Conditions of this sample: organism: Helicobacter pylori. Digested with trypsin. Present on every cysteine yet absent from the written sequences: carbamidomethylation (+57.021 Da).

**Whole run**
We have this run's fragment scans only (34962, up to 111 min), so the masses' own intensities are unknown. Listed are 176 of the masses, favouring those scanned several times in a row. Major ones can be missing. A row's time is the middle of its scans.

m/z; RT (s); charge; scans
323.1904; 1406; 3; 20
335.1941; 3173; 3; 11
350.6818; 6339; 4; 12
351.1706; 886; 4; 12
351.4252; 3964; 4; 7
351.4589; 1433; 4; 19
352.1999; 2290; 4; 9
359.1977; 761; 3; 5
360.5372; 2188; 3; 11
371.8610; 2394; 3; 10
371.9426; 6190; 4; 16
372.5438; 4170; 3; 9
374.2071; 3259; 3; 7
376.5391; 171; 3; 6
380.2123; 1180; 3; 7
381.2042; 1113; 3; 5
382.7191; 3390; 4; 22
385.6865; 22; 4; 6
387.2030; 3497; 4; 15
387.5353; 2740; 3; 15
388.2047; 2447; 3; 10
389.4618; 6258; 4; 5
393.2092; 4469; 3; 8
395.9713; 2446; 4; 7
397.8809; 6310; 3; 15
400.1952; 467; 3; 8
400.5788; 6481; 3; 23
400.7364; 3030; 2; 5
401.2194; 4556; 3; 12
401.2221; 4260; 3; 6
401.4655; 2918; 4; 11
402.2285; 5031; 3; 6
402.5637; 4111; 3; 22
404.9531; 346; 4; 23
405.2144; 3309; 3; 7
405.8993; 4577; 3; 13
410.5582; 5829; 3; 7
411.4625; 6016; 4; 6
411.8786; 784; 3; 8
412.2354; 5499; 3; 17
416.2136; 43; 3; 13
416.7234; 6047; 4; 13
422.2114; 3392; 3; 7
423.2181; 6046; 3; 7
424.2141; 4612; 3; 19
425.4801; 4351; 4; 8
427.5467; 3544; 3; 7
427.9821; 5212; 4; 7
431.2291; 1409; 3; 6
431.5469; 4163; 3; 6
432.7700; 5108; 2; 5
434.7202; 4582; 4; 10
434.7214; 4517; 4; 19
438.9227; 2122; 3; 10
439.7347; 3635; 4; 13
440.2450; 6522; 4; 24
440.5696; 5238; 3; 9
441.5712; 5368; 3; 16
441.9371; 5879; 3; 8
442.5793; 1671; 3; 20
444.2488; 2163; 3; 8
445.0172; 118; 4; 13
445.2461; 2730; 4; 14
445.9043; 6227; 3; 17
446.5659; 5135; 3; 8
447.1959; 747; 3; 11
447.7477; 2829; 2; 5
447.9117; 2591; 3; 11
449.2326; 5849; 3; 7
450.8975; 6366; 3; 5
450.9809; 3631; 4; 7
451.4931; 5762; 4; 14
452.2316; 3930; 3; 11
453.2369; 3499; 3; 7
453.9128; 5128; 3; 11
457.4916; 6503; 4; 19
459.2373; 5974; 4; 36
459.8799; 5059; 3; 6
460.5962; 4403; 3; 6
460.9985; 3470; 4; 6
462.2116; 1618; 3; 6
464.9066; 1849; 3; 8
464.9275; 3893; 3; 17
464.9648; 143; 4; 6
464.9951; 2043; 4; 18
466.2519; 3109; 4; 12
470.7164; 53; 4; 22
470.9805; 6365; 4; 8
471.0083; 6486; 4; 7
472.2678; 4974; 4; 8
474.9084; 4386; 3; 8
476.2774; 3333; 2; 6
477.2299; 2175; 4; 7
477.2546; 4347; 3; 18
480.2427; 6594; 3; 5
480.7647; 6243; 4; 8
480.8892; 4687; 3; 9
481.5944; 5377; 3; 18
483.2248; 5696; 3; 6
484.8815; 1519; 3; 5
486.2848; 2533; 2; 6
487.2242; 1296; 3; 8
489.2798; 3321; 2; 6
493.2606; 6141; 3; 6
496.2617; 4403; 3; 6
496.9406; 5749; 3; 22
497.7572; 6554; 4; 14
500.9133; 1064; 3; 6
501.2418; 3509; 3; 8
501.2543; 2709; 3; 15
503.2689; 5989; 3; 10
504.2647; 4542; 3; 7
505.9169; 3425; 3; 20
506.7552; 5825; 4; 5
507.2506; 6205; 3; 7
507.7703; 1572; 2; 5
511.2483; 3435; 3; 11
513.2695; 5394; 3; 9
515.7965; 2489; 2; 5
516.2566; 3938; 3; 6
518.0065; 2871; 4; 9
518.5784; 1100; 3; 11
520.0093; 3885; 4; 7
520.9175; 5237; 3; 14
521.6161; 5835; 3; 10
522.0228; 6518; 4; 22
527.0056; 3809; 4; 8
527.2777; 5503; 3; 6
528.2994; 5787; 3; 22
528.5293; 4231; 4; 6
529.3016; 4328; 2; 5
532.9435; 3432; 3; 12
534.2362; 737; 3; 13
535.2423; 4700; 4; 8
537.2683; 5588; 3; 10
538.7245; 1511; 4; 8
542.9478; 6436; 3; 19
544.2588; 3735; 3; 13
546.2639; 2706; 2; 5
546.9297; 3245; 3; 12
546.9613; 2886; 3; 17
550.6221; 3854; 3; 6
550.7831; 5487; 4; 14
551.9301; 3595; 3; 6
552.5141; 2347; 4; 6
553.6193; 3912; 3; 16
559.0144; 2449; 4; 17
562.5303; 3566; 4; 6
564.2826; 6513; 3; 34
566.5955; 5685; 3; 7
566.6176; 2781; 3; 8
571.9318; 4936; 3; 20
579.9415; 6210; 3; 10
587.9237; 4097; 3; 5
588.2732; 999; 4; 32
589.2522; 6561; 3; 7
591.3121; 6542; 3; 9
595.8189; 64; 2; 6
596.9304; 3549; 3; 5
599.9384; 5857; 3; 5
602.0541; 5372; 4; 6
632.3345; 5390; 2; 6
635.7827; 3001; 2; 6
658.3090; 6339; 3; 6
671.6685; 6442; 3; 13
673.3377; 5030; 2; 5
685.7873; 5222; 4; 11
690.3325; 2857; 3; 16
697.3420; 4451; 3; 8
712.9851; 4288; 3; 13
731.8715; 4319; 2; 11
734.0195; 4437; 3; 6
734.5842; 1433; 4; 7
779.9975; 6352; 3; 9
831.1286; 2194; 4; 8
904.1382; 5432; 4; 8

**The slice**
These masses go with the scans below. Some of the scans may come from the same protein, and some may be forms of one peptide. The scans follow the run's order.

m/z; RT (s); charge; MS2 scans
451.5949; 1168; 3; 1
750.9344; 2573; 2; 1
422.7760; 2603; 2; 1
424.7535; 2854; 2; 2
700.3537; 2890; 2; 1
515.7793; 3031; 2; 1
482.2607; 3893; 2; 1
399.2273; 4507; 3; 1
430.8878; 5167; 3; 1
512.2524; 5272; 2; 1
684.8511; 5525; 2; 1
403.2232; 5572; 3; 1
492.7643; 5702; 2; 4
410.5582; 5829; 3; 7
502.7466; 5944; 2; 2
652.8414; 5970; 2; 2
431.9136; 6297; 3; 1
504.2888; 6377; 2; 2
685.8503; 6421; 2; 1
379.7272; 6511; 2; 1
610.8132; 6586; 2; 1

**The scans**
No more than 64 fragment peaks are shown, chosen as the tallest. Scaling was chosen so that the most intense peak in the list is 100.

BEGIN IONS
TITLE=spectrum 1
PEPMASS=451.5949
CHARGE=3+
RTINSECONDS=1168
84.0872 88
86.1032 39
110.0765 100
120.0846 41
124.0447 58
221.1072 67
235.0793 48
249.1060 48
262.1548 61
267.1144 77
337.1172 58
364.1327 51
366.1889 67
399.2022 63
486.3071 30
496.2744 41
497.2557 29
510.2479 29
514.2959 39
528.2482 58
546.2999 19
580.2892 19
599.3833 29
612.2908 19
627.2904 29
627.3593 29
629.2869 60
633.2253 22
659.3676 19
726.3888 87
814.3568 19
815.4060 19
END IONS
Rank 1: KGNTLIVVEHDK (confidence 0.99)
Source protein: UvrABC system protein A (uvrA, P56474)
Assignments:
- y3+, 399.2022
- y4+, 528.2482
- y5+, 627.2904
- y6+, 726.3888
- b5+, 514.2959
- b6+, 627.3593
- b10++, 546.2999
- y4-H2O+, 510.2479
- b5-H2O+, 496.2744
- b5-NH3+, 497.2557
- a5+, 486.3071
- a6+, 599.3833

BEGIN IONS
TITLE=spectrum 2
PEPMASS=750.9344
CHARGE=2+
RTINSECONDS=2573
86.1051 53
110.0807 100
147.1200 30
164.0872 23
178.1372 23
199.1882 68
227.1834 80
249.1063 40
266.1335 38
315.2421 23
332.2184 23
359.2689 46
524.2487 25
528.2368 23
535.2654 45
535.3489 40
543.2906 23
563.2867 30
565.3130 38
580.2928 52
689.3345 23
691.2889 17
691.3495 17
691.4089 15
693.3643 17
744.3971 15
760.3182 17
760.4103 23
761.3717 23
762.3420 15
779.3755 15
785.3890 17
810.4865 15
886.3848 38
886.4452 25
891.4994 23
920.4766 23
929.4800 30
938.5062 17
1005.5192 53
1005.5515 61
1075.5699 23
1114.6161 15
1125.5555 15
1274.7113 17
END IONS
Rank 1: IIAQHQSLNHLVK (confidence 0.99)
Source protein: DUF342 domain-containing protein (HG562_04470, A0AAE7P6C7)
Assignments:
- y3+, 359.2689
- y7+, 810.4865
- y8+, 938.5062
- y9+, 1075.5699
- y11+, 1274.7113
- b2+, 227.1834
- b6+, 691.4089
- b8+, 891.4994
- b9+, 1005.5515
- b7-H2O+, 760.4103
- b7-NH3+, 761.3717
- b10-NH3+, 1125.5555
- b10-NH3++, 563.2867
- a2+, 199.1882

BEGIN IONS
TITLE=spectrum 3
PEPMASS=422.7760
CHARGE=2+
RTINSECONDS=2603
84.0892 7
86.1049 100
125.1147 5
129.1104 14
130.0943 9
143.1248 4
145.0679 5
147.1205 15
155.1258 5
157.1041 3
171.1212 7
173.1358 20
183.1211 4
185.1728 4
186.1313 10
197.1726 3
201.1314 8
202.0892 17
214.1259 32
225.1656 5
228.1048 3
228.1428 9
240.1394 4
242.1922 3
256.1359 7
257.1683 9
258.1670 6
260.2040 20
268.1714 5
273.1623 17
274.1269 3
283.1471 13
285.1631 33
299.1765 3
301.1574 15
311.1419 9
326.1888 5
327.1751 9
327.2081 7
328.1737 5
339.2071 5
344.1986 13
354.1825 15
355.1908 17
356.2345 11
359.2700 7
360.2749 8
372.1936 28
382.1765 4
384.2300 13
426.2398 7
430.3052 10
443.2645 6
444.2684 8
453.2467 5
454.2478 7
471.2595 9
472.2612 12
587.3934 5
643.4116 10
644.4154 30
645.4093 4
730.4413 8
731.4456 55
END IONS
Rank 1: LSGGVAVIK selected as M+1 (confidence 0.90)
Source protein: Chaperonin GroEL (groEL, P42383)
Assignments:
- y2+, 260.2040
- y3+, 359.2700
- y4+, 430.3052
- y7+, 643.4116
- y8+, 730.4413
- b2+, 201.1314
- y2-H2O+, 242.1922
- b2-H2O+, 183.1211
- b3-H2O+, 240.1394
- a2+, 173.1358
- y7+ M+1, 644.4154
- y7+ M+2, 645.4093
- y8+ M+1, 731.4456

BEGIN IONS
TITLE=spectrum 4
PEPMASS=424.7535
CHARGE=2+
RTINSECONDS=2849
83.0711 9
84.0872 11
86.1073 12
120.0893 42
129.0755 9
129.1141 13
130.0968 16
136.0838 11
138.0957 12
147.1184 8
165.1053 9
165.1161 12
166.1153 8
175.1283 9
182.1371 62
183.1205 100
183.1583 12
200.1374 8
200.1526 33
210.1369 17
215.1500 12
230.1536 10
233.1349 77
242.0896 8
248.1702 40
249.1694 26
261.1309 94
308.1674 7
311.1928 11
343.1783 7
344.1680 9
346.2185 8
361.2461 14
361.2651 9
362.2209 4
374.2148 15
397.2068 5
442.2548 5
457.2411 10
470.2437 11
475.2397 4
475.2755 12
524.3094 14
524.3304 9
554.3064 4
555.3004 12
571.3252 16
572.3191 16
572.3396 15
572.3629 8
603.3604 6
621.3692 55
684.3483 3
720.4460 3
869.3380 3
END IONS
Rank 1: QVPYITK (confidence 0.95)
Source protein: DUF5644 domain-containing protein (F7218_01720, A0A7K1NYY0)
Assignments:
- y1+, 147.1184
- y2+, 248.1702
- y3+, 361.2461
- y4+, 524.3094
- y5+, 621.3692
- y5++, 311.1928
- y6+, 720.4460
- y2-H2O+, 230.1536
- y5-H2O+, 603.3604
- b2-H2O+, 210.1369
- b3-NH3+, 308.1674
- b4-H2O+, 470.2437
- b6-H2O+, 684.3483
- a2+, 200.1374

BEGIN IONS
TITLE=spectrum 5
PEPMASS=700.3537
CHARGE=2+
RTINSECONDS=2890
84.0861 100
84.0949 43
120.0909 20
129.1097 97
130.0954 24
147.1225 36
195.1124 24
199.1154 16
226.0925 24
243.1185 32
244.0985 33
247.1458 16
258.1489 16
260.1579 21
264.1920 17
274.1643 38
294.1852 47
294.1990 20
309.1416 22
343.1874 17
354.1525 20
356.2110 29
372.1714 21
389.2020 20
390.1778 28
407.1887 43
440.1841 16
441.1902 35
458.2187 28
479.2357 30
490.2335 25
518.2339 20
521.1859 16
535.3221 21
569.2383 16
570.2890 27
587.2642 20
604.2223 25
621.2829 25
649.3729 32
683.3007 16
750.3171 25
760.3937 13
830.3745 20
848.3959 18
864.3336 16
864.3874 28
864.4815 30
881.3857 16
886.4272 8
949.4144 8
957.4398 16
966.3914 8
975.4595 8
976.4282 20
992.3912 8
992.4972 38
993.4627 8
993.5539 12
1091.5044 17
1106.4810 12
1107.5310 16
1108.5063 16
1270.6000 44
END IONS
Rank 1: ENYYIAKENQK (confidence 0.90)
Source protein: a variant or close relative of DUF342 domain-containing protein (HG562_04470, A0AAE7P6C7)
Assignments:
- y3+, 389.2020
- y8+, 993.5539
- y10+, 1270.6000
- b2+, 244.0985
- b5+, 683.3007
- y2-NH3+, 258.1489
- y9-NH3++, 570.2890
- b8-H2O+, 993.4627
- b9-H2O+, 1107.5310
- b9-NH3+, 1108.5063

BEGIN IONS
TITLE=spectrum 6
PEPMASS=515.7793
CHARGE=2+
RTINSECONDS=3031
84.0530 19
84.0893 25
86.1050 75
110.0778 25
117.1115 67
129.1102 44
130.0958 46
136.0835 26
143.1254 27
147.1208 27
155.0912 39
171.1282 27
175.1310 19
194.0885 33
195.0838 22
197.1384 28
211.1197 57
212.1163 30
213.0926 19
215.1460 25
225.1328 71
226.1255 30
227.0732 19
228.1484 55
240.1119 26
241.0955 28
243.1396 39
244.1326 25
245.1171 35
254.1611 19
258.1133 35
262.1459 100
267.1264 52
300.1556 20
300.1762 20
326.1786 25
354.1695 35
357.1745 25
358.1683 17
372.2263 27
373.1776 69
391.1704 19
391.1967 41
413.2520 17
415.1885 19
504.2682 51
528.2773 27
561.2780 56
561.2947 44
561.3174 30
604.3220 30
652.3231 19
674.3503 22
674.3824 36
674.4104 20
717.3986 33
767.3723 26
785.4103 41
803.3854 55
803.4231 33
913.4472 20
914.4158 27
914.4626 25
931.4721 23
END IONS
Rank 1: VQELGLEDK (confidence 0.99)
Source protein: Cyclopropane fatty acid synthase (cfaS, A0AAW8XGQ5)
Assignments:
- y2+, 262.1459
- y3+, 391.1704
- y4+, 504.2682
- y5+, 561.2947
- y6+, 674.3824
- y7+, 803.4231
- y8+, 931.4721
- b3+, 357.1745
- y2-H2O+, 244.1326
- y2-NH3+, 245.1171
- y3-H2O+, 373.1776
- y7-H2O+, 785.4103
- y8-H2O+, 913.4472
- y8-NH3+, 914.4626
- int. ELG, 300.1556
- int. LED, 358.1683
- int. GLED, 415.1885

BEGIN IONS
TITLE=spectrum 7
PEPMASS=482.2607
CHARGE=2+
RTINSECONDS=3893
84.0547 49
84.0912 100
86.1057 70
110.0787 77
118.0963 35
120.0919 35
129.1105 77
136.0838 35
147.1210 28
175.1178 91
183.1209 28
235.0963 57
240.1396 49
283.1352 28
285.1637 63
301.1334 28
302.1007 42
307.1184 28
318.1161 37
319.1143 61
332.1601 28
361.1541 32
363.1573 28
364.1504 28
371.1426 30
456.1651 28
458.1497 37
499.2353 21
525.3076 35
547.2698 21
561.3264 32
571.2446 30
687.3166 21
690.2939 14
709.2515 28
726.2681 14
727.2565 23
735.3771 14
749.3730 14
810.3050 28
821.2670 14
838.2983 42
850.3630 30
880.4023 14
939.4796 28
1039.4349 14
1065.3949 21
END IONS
Rank 1: none found

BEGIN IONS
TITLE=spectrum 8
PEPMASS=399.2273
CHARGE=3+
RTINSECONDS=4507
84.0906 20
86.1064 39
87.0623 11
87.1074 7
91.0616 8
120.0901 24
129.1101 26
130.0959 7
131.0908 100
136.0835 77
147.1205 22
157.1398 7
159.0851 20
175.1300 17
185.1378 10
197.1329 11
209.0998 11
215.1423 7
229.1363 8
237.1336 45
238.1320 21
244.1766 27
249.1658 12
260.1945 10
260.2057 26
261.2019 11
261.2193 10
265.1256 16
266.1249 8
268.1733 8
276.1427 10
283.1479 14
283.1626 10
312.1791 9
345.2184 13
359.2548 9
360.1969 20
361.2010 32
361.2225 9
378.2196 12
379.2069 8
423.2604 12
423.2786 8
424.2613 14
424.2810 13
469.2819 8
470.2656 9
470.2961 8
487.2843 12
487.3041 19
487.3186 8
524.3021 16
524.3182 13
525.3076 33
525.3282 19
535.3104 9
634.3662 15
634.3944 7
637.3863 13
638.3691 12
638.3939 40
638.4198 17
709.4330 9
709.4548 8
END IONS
Rank 1: QRFNYGLGLK (confidence 0.60)
Source protein: Uncharacterized protein (C2R72_06310, A0A2T6VBC0), if the peptide is right
Assignments:
- y2+, 260.1945
- y5+, 487.3186
- y5-NH3+, 470.2961
- b4-NH3++, 265.1256
- imm R, 129.1101

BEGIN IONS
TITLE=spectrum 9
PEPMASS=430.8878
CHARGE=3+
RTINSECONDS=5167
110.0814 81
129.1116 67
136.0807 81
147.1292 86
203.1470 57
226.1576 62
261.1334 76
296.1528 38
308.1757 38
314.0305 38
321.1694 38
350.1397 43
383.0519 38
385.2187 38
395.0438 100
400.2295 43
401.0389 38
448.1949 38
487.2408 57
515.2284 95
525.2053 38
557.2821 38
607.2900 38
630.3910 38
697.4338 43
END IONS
Rank 1: no confident match

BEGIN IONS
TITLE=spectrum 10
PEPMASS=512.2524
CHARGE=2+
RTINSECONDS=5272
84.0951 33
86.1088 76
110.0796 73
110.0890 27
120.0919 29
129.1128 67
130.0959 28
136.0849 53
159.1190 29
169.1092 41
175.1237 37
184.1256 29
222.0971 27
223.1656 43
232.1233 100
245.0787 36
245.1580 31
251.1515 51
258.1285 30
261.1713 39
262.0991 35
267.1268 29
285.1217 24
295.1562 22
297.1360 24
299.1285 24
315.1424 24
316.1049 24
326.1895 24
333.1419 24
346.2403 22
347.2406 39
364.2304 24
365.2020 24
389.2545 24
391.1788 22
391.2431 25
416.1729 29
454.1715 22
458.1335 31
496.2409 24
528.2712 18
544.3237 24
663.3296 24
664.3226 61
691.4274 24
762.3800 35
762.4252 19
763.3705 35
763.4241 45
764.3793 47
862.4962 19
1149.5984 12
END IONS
Rank 1: none found

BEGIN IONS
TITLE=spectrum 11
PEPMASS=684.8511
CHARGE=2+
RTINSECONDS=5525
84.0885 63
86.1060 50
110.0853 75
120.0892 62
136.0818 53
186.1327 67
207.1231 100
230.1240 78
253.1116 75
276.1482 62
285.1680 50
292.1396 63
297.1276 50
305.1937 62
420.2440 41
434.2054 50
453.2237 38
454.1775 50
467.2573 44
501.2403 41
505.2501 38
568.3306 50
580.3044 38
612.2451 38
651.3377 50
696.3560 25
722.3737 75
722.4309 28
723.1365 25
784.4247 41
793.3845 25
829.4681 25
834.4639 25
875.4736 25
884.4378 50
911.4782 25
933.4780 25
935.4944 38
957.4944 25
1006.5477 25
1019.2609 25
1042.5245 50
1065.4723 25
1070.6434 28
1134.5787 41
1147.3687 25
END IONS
Rank 1: AYQANVAAFQSAK (confidence 0.99)
Source protein: Flagellar basal-body rod protein FlgC (flgC, A0A1A9H2Y0)
Assignments:
- y3+, 305.1937
- y5+, 580.3044
- y6+, 651.3377
- y7+, 722.3737
- y9+, 935.4944
- y10+, 1006.5477
- y11+, 1134.5787
- b4+, 434.2054

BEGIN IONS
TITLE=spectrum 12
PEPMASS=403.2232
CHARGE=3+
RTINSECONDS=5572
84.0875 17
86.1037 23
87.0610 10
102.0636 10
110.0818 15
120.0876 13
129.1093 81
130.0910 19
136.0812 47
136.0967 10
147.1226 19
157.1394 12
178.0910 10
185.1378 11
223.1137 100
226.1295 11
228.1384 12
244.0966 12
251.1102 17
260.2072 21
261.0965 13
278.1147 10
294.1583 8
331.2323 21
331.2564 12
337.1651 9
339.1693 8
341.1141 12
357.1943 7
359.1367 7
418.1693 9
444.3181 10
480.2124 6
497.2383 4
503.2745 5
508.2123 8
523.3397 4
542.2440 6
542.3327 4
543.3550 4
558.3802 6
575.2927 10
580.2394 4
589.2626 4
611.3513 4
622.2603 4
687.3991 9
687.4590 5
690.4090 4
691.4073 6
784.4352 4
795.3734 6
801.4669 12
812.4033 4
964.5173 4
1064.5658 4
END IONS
Rank 1: GVSYNENIALK (confidence 0.90)
Source protein: DUF5644 domain-containing protein (F7218_01720, A0A7K1NYY0)
Assignments:
- y2+, 260.2072
- y3+, 331.2323
- y4+, 444.3181
- y5+, 558.3802
- y6+, 687.3991
- y7+, 801.4669
- y8+, 964.5173
- y1-NH3+, 130.0910
- y7-NH3+, 784.4352

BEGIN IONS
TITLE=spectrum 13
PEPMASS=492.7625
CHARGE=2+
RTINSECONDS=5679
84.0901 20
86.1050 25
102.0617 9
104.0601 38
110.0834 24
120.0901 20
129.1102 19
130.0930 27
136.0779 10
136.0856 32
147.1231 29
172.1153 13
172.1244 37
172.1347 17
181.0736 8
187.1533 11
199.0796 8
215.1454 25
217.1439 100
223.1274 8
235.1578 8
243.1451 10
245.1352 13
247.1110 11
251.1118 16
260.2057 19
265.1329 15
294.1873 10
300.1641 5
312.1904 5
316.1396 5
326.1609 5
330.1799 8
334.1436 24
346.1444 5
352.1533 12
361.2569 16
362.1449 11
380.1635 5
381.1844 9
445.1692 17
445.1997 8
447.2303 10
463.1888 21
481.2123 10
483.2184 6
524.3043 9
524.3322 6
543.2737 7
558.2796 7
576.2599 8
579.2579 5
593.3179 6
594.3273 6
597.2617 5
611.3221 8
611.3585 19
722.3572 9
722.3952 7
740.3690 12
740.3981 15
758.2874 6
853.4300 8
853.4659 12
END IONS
Rank 1: MLESYTLK (confidence 0.99)
Source protein: Uncharacterized protein HP0394 (HP0394, Q9ZIQ7)
Assignments:
- y2+, 260.2057
- y3+, 361.2569
- y4+, 524.3043
- y5+, 611.3221
- y6+, 740.3690
- y7+, 853.4659
- b2+, 245.1352
- y5-H2O+, 593.3179
- y5-NH3+, 594.3273
- y6-H2O+, 722.3572
- a2+, 217.1439
- int. SYT-H2O, 334.1436
- int. SYT, 352.1533
- imm Y, 136.0779

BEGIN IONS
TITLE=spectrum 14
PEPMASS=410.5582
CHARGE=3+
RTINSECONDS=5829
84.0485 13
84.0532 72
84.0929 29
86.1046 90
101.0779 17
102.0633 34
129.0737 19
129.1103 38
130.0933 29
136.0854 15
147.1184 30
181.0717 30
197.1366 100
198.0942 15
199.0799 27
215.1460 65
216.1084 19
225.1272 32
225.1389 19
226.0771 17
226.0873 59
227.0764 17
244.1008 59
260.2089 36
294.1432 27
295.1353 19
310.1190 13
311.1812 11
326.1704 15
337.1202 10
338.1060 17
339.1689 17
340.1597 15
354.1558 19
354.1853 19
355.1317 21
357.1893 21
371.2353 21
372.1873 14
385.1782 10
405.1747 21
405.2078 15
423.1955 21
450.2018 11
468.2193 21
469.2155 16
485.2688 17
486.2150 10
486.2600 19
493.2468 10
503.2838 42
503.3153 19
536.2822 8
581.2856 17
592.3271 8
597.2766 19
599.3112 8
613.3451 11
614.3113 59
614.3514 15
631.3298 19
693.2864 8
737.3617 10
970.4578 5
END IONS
Rank 1: EIENLQNEIK (confidence 0.90)
Source protein: C4-type zinc ribbon domain-containing protein (HGK51_04675, A0ABD7CCL2)
Assignments:
- y1+, 147.1184
- y2+, 260.2089
- y4+, 503.2838
- y5+, 631.3298
- b3+, 372.1873
- b4+, 486.2150
- b5+, 599.3112
- b8+, 970.4578
- y3-H2O+, 371.2353
- y4-H2O+, 485.2688
- y4-NH3+, 486.2600
- y5-H2O+, 613.3451
- y5-NH3+, 614.3113
- b2-H2O+, 225.1272
- b3-H2O+, 354.1558
- b4-H2O+, 468.2193
- b4-NH3+, 469.2155
- b5-H2O+, 581.2856
- a2+, 215.1460

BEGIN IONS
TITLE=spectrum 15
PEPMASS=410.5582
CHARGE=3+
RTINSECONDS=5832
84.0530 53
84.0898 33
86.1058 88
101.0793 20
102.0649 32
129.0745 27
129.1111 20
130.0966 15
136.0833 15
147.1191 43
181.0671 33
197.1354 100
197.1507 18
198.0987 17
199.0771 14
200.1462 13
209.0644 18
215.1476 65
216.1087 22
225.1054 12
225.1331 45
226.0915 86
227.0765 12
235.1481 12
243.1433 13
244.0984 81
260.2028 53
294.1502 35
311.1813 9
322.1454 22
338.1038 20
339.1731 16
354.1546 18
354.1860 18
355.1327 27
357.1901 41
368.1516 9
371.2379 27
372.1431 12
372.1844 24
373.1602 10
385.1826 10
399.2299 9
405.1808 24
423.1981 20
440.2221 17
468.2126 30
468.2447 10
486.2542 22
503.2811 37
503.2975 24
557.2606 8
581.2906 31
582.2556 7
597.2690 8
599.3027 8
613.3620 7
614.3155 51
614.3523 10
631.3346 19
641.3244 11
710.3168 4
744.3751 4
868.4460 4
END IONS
The same precursor as scan 14 and at about the same time. The peaks in common include that scan's b3+, b5+, y1+, y2+, y4+ and y5+.
Rank 1: EIENLQNEIK (confidence 0.90)
Source protein: C4-type zinc ribbon domain-containing protein (HGK51_04675, A0ABD7CCL2)
Assignments:
- y1+, 147.1191
- y2+, 260.2028
- y4+, 503.2811
- y5+, 631.3346
- b2+, 243.1433
- b3+, 372.1844
- b5+, 599.3027
- y3-H2O+, 371.2379
- y4-NH3+, 486.2542
- y5-NH3+, 614.3155
- b2-H2O+, 225.1331
- b3-H2O+, 354.1546
- b4-H2O+, 468.2126
- b5-H2O+, 581.2906
- b5-NH3+, 582.2556
- b6-NH3+, 710.3168
- a2+, 215.1476

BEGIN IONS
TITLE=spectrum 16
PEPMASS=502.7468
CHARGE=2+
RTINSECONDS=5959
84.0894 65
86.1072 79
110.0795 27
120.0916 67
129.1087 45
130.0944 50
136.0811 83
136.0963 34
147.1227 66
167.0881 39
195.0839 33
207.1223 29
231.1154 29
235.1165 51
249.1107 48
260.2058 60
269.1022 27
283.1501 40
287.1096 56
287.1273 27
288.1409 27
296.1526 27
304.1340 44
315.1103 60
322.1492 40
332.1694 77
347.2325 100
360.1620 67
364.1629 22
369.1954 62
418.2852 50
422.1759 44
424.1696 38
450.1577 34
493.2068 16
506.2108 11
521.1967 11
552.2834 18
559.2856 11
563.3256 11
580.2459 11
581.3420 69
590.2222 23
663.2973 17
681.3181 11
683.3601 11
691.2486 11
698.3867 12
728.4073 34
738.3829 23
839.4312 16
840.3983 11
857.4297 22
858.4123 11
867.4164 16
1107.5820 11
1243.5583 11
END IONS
Rank 1: M[Oxidation]EFYASLK (confidence 0.99)
Source protein: Beta-ketoacyl-[acyl-carrier-protein] synthase III (fabH, O24994)
Assignments:
- y2+, 260.2058
- y3+, 347.2325
- y4+, 418.2852
- y5+, 581.3420
- y6+, 728.4073
- y7+, 857.4297
- b3+, 424.1696
- b7+, 858.4123
- y5-H2O+, 563.3256
- y7-H2O+, 839.4312
- y7-NH3+, 840.3983
- b3-CH4SO+, 360.1620

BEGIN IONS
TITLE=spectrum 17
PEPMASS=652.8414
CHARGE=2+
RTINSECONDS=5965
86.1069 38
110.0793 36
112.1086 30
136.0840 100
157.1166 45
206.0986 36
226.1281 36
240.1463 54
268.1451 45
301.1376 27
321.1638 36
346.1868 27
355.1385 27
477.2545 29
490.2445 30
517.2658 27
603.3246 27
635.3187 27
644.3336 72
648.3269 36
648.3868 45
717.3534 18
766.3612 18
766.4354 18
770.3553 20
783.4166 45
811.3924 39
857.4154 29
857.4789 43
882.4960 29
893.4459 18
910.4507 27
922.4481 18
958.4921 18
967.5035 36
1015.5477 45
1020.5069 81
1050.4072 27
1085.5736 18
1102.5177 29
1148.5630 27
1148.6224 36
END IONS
Rank 1: RQYSLYVGYR (confidence 0.99)
Source protein: Outer membrane protein (AM496_06810, A0ABD4B4A8)
Assignments:
- y7+, 857.4789
- y8+, 1020.5069
- y9+, 1148.5630
- b5+, 648.3269
- b6+, 811.3924
- b7+, 910.4507
- b8+, 967.5035
- y2-NH3+, 321.1638
- y4-NH3+, 477.2545
- b2-NH3+, 268.1451
- b4-H2O+, 517.2658
- b7-NH3+, 893.4459
- a6+, 783.4166
- p-NH3++, 644.3336

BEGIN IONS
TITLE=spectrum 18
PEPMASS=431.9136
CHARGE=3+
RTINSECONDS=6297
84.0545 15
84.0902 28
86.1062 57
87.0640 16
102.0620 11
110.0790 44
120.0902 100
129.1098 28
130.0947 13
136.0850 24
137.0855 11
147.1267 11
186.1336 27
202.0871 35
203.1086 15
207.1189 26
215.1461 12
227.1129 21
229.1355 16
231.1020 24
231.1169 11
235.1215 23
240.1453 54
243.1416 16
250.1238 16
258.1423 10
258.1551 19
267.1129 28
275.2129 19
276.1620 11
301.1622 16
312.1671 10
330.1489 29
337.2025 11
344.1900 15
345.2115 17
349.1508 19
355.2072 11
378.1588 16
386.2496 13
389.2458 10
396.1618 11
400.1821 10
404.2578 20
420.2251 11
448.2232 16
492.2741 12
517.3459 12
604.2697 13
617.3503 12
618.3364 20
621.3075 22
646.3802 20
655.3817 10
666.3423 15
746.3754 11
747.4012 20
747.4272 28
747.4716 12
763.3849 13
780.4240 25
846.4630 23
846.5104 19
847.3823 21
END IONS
Rank 1: FSNVVTEIEKK (confidence 0.90)
Source protein: Carboxyl-terminal protease (A0A6F8E842)
Assignments:
- y2+, 275.2129
- y3+, 404.2578
- y4+, 517.3459
- y5+, 646.3802
- y6+, 747.4272
- y7+, 846.5104
- b3+, 349.1508
- b4+, 448.2232
- y3-H2O+, 386.2496
- a2+, 207.1189
- a4+, 420.2251

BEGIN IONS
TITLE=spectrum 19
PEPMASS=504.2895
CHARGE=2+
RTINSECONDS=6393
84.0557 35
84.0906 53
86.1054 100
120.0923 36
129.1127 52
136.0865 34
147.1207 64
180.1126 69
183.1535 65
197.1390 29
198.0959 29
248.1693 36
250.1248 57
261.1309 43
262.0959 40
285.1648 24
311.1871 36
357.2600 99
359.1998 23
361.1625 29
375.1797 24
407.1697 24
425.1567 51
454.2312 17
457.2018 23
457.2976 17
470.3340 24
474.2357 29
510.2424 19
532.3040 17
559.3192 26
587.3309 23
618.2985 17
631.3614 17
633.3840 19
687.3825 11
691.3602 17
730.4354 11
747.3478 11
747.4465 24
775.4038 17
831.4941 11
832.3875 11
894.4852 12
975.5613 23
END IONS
Rank 1: IM[Oxidation]NYIPIK (confidence 0.99)
Source protein: Protein translocase subunit SecY (secY, O25879)
Assignments:
- y3+, 357.2600
- y4+, 470.3340
- y5+, 633.3840
- y6+, 747.4465
- y7+, 894.4852
- b2+, 261.1309
- b3+, 375.1797
- y6-NH3+, 730.4354
- b4-CH4SO+, 474.2357
- b5-CH4SO+, 587.3309

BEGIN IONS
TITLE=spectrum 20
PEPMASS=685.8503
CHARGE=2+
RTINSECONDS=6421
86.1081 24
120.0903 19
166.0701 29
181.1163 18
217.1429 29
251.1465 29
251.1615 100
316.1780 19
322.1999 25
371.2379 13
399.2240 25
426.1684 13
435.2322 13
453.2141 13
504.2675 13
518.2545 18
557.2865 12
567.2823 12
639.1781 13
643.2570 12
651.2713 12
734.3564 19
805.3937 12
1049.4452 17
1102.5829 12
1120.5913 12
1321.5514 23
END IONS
Rank 1: LHAPFATEDEIK (confidence 0.90)
Source protein: DNA translocase FtsK (ftsK, O25722)
Assignments:
- y4+, 504.2675
- y6+, 734.3564
- y7+, 805.3937
- y10+, 1120.5913
- b2+, 251.1465
- b3+, 322.1999
- y3-H2O+, 371.2379
- y10-H2O+, 1102.5829

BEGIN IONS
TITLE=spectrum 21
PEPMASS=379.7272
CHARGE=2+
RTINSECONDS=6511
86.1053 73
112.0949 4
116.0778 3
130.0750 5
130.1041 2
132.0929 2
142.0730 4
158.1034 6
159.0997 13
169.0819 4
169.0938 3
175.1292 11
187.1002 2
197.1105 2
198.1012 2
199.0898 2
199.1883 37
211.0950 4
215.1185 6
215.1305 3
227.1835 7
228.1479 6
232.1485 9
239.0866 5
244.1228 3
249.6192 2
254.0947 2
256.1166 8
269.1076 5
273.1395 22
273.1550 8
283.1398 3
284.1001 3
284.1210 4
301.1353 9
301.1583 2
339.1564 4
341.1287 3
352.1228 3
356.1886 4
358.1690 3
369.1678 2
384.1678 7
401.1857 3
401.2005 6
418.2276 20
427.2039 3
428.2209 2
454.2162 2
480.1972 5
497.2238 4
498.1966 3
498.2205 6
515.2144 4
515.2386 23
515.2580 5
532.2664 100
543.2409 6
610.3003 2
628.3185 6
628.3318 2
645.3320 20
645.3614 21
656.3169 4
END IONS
Rank 1: LLNVSGR (confidence 0.99)
Source protein: a variant or close relative of NFACT protein RNA binding domain-containing protein (HPATCC43504_00208, A0AAD1G399)
Assignments:
- y2+, 232.1485
- y4+, 418.2276
- y5+, 532.2664
- y6+, 645.3614
- b2+, 227.1835
- y2-NH3+, 215.1185
- y3-H2O+, 301.1583
- y4-NH3+, 401.2005
- y5-NH3+, 515.2580
- y6-NH3+, 628.3318
- a2+, 199.1883
- int. VSG, 244.1228
- int. NVSG, 358.1690

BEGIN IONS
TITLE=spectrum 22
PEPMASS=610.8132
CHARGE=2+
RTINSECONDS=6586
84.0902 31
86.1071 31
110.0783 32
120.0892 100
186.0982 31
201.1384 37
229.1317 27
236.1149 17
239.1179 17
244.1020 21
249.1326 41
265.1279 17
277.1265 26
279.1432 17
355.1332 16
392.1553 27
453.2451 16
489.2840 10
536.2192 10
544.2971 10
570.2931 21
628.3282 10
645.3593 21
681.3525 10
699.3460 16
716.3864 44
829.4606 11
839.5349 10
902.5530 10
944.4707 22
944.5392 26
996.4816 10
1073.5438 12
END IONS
Rank 1: FEDIAGVNEVK (confidence 0.99)
Source protein: ATP-dependent metallopeptidase FtsH/Yme1/Tma family protein (F7218_00915, A0A7K1NZ14)
Assignments:
- y4+, 489.2840
- y6+, 645.3593
- y7+, 716.3864
- y8+, 829.4606
- y9+, 944.4707
- y10+, 1073.5438
- b2+, 277.1265
- b3+, 392.1553
- y6-NH3+, 628.3282
- y7-NH3+, 699.3460
- a2+, 249.1326

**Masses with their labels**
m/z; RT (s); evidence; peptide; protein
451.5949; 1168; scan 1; KGNTLIVVEHDK; uvrA
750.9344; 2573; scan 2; IIAQHQSLNHLVK; DUF342 domain-containing protein (A0AAE7P6C7)
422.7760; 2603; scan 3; LSGGVAVIK selected as M+1; groEL
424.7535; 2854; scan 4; QVPYITK; DUF5644 domain-containing protein (A0A7K1NYY0)
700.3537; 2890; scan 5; ENYYIAKENQK; a variant or close relative of DUF342 domain-containing protein (A0AAE7P6C7)
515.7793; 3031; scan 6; VQELGLEDK; cfaS
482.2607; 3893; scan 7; unknown; -
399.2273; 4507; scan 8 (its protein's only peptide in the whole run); QRFNYGLGLK (uncertain); Uncharacterized protein (A0A2T6VBC0), if the peptide is right (rests on one peptide)
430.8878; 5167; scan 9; unknown; -
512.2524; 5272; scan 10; unknown; -
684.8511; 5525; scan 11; AYQANVAAFQSAK; flgC
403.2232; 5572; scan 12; GVSYNENIALK; DUF5644 domain-containing protein (A0A7K1NYY0)
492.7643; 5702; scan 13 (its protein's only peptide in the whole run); MLESYTLK; Uncharacterized protein HP0394 (Q9ZIQ7) (rests on one peptide)
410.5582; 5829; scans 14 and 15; EIENLQNEIK; C4-type zinc ribbon domain-containing protein (A0ABD7CCL2)
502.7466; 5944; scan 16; M[Oxidation]EFYASLK; fabH
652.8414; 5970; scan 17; RQYSLYVGYR; Outer membrane protein (A0ABD4B4A8)
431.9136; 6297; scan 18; FSNVVTEIEKK; Carboxyl-terminal protease (A0A6F8E842)
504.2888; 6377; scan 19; IM[Oxidation]NYIPIK; secY
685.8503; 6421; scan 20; LHAPFATEDEIK; ftsK
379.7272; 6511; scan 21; LLNVSGR; a variant or close relative of NFACT protein RNA binding domain-containing protein (A0AAD1G399)
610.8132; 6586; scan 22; FEDIAGVNEVK; ATP-dependent metallopeptidase FtsH/Yme1/Tma family protein (A0A7K1NZ14)

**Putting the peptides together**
- Scans 2 and 5: 2 peptides of DUF342 domain-containing protein (HG562_04470, A0AAE7P6C7) or of its close relatives.
- Scans 4 and 12: 2 peptides of DUF5644 domain-containing protein (F7218_01720, A0A7K1NYY0). These scans cover residues 45-55 and 109-115 of its 495 residues.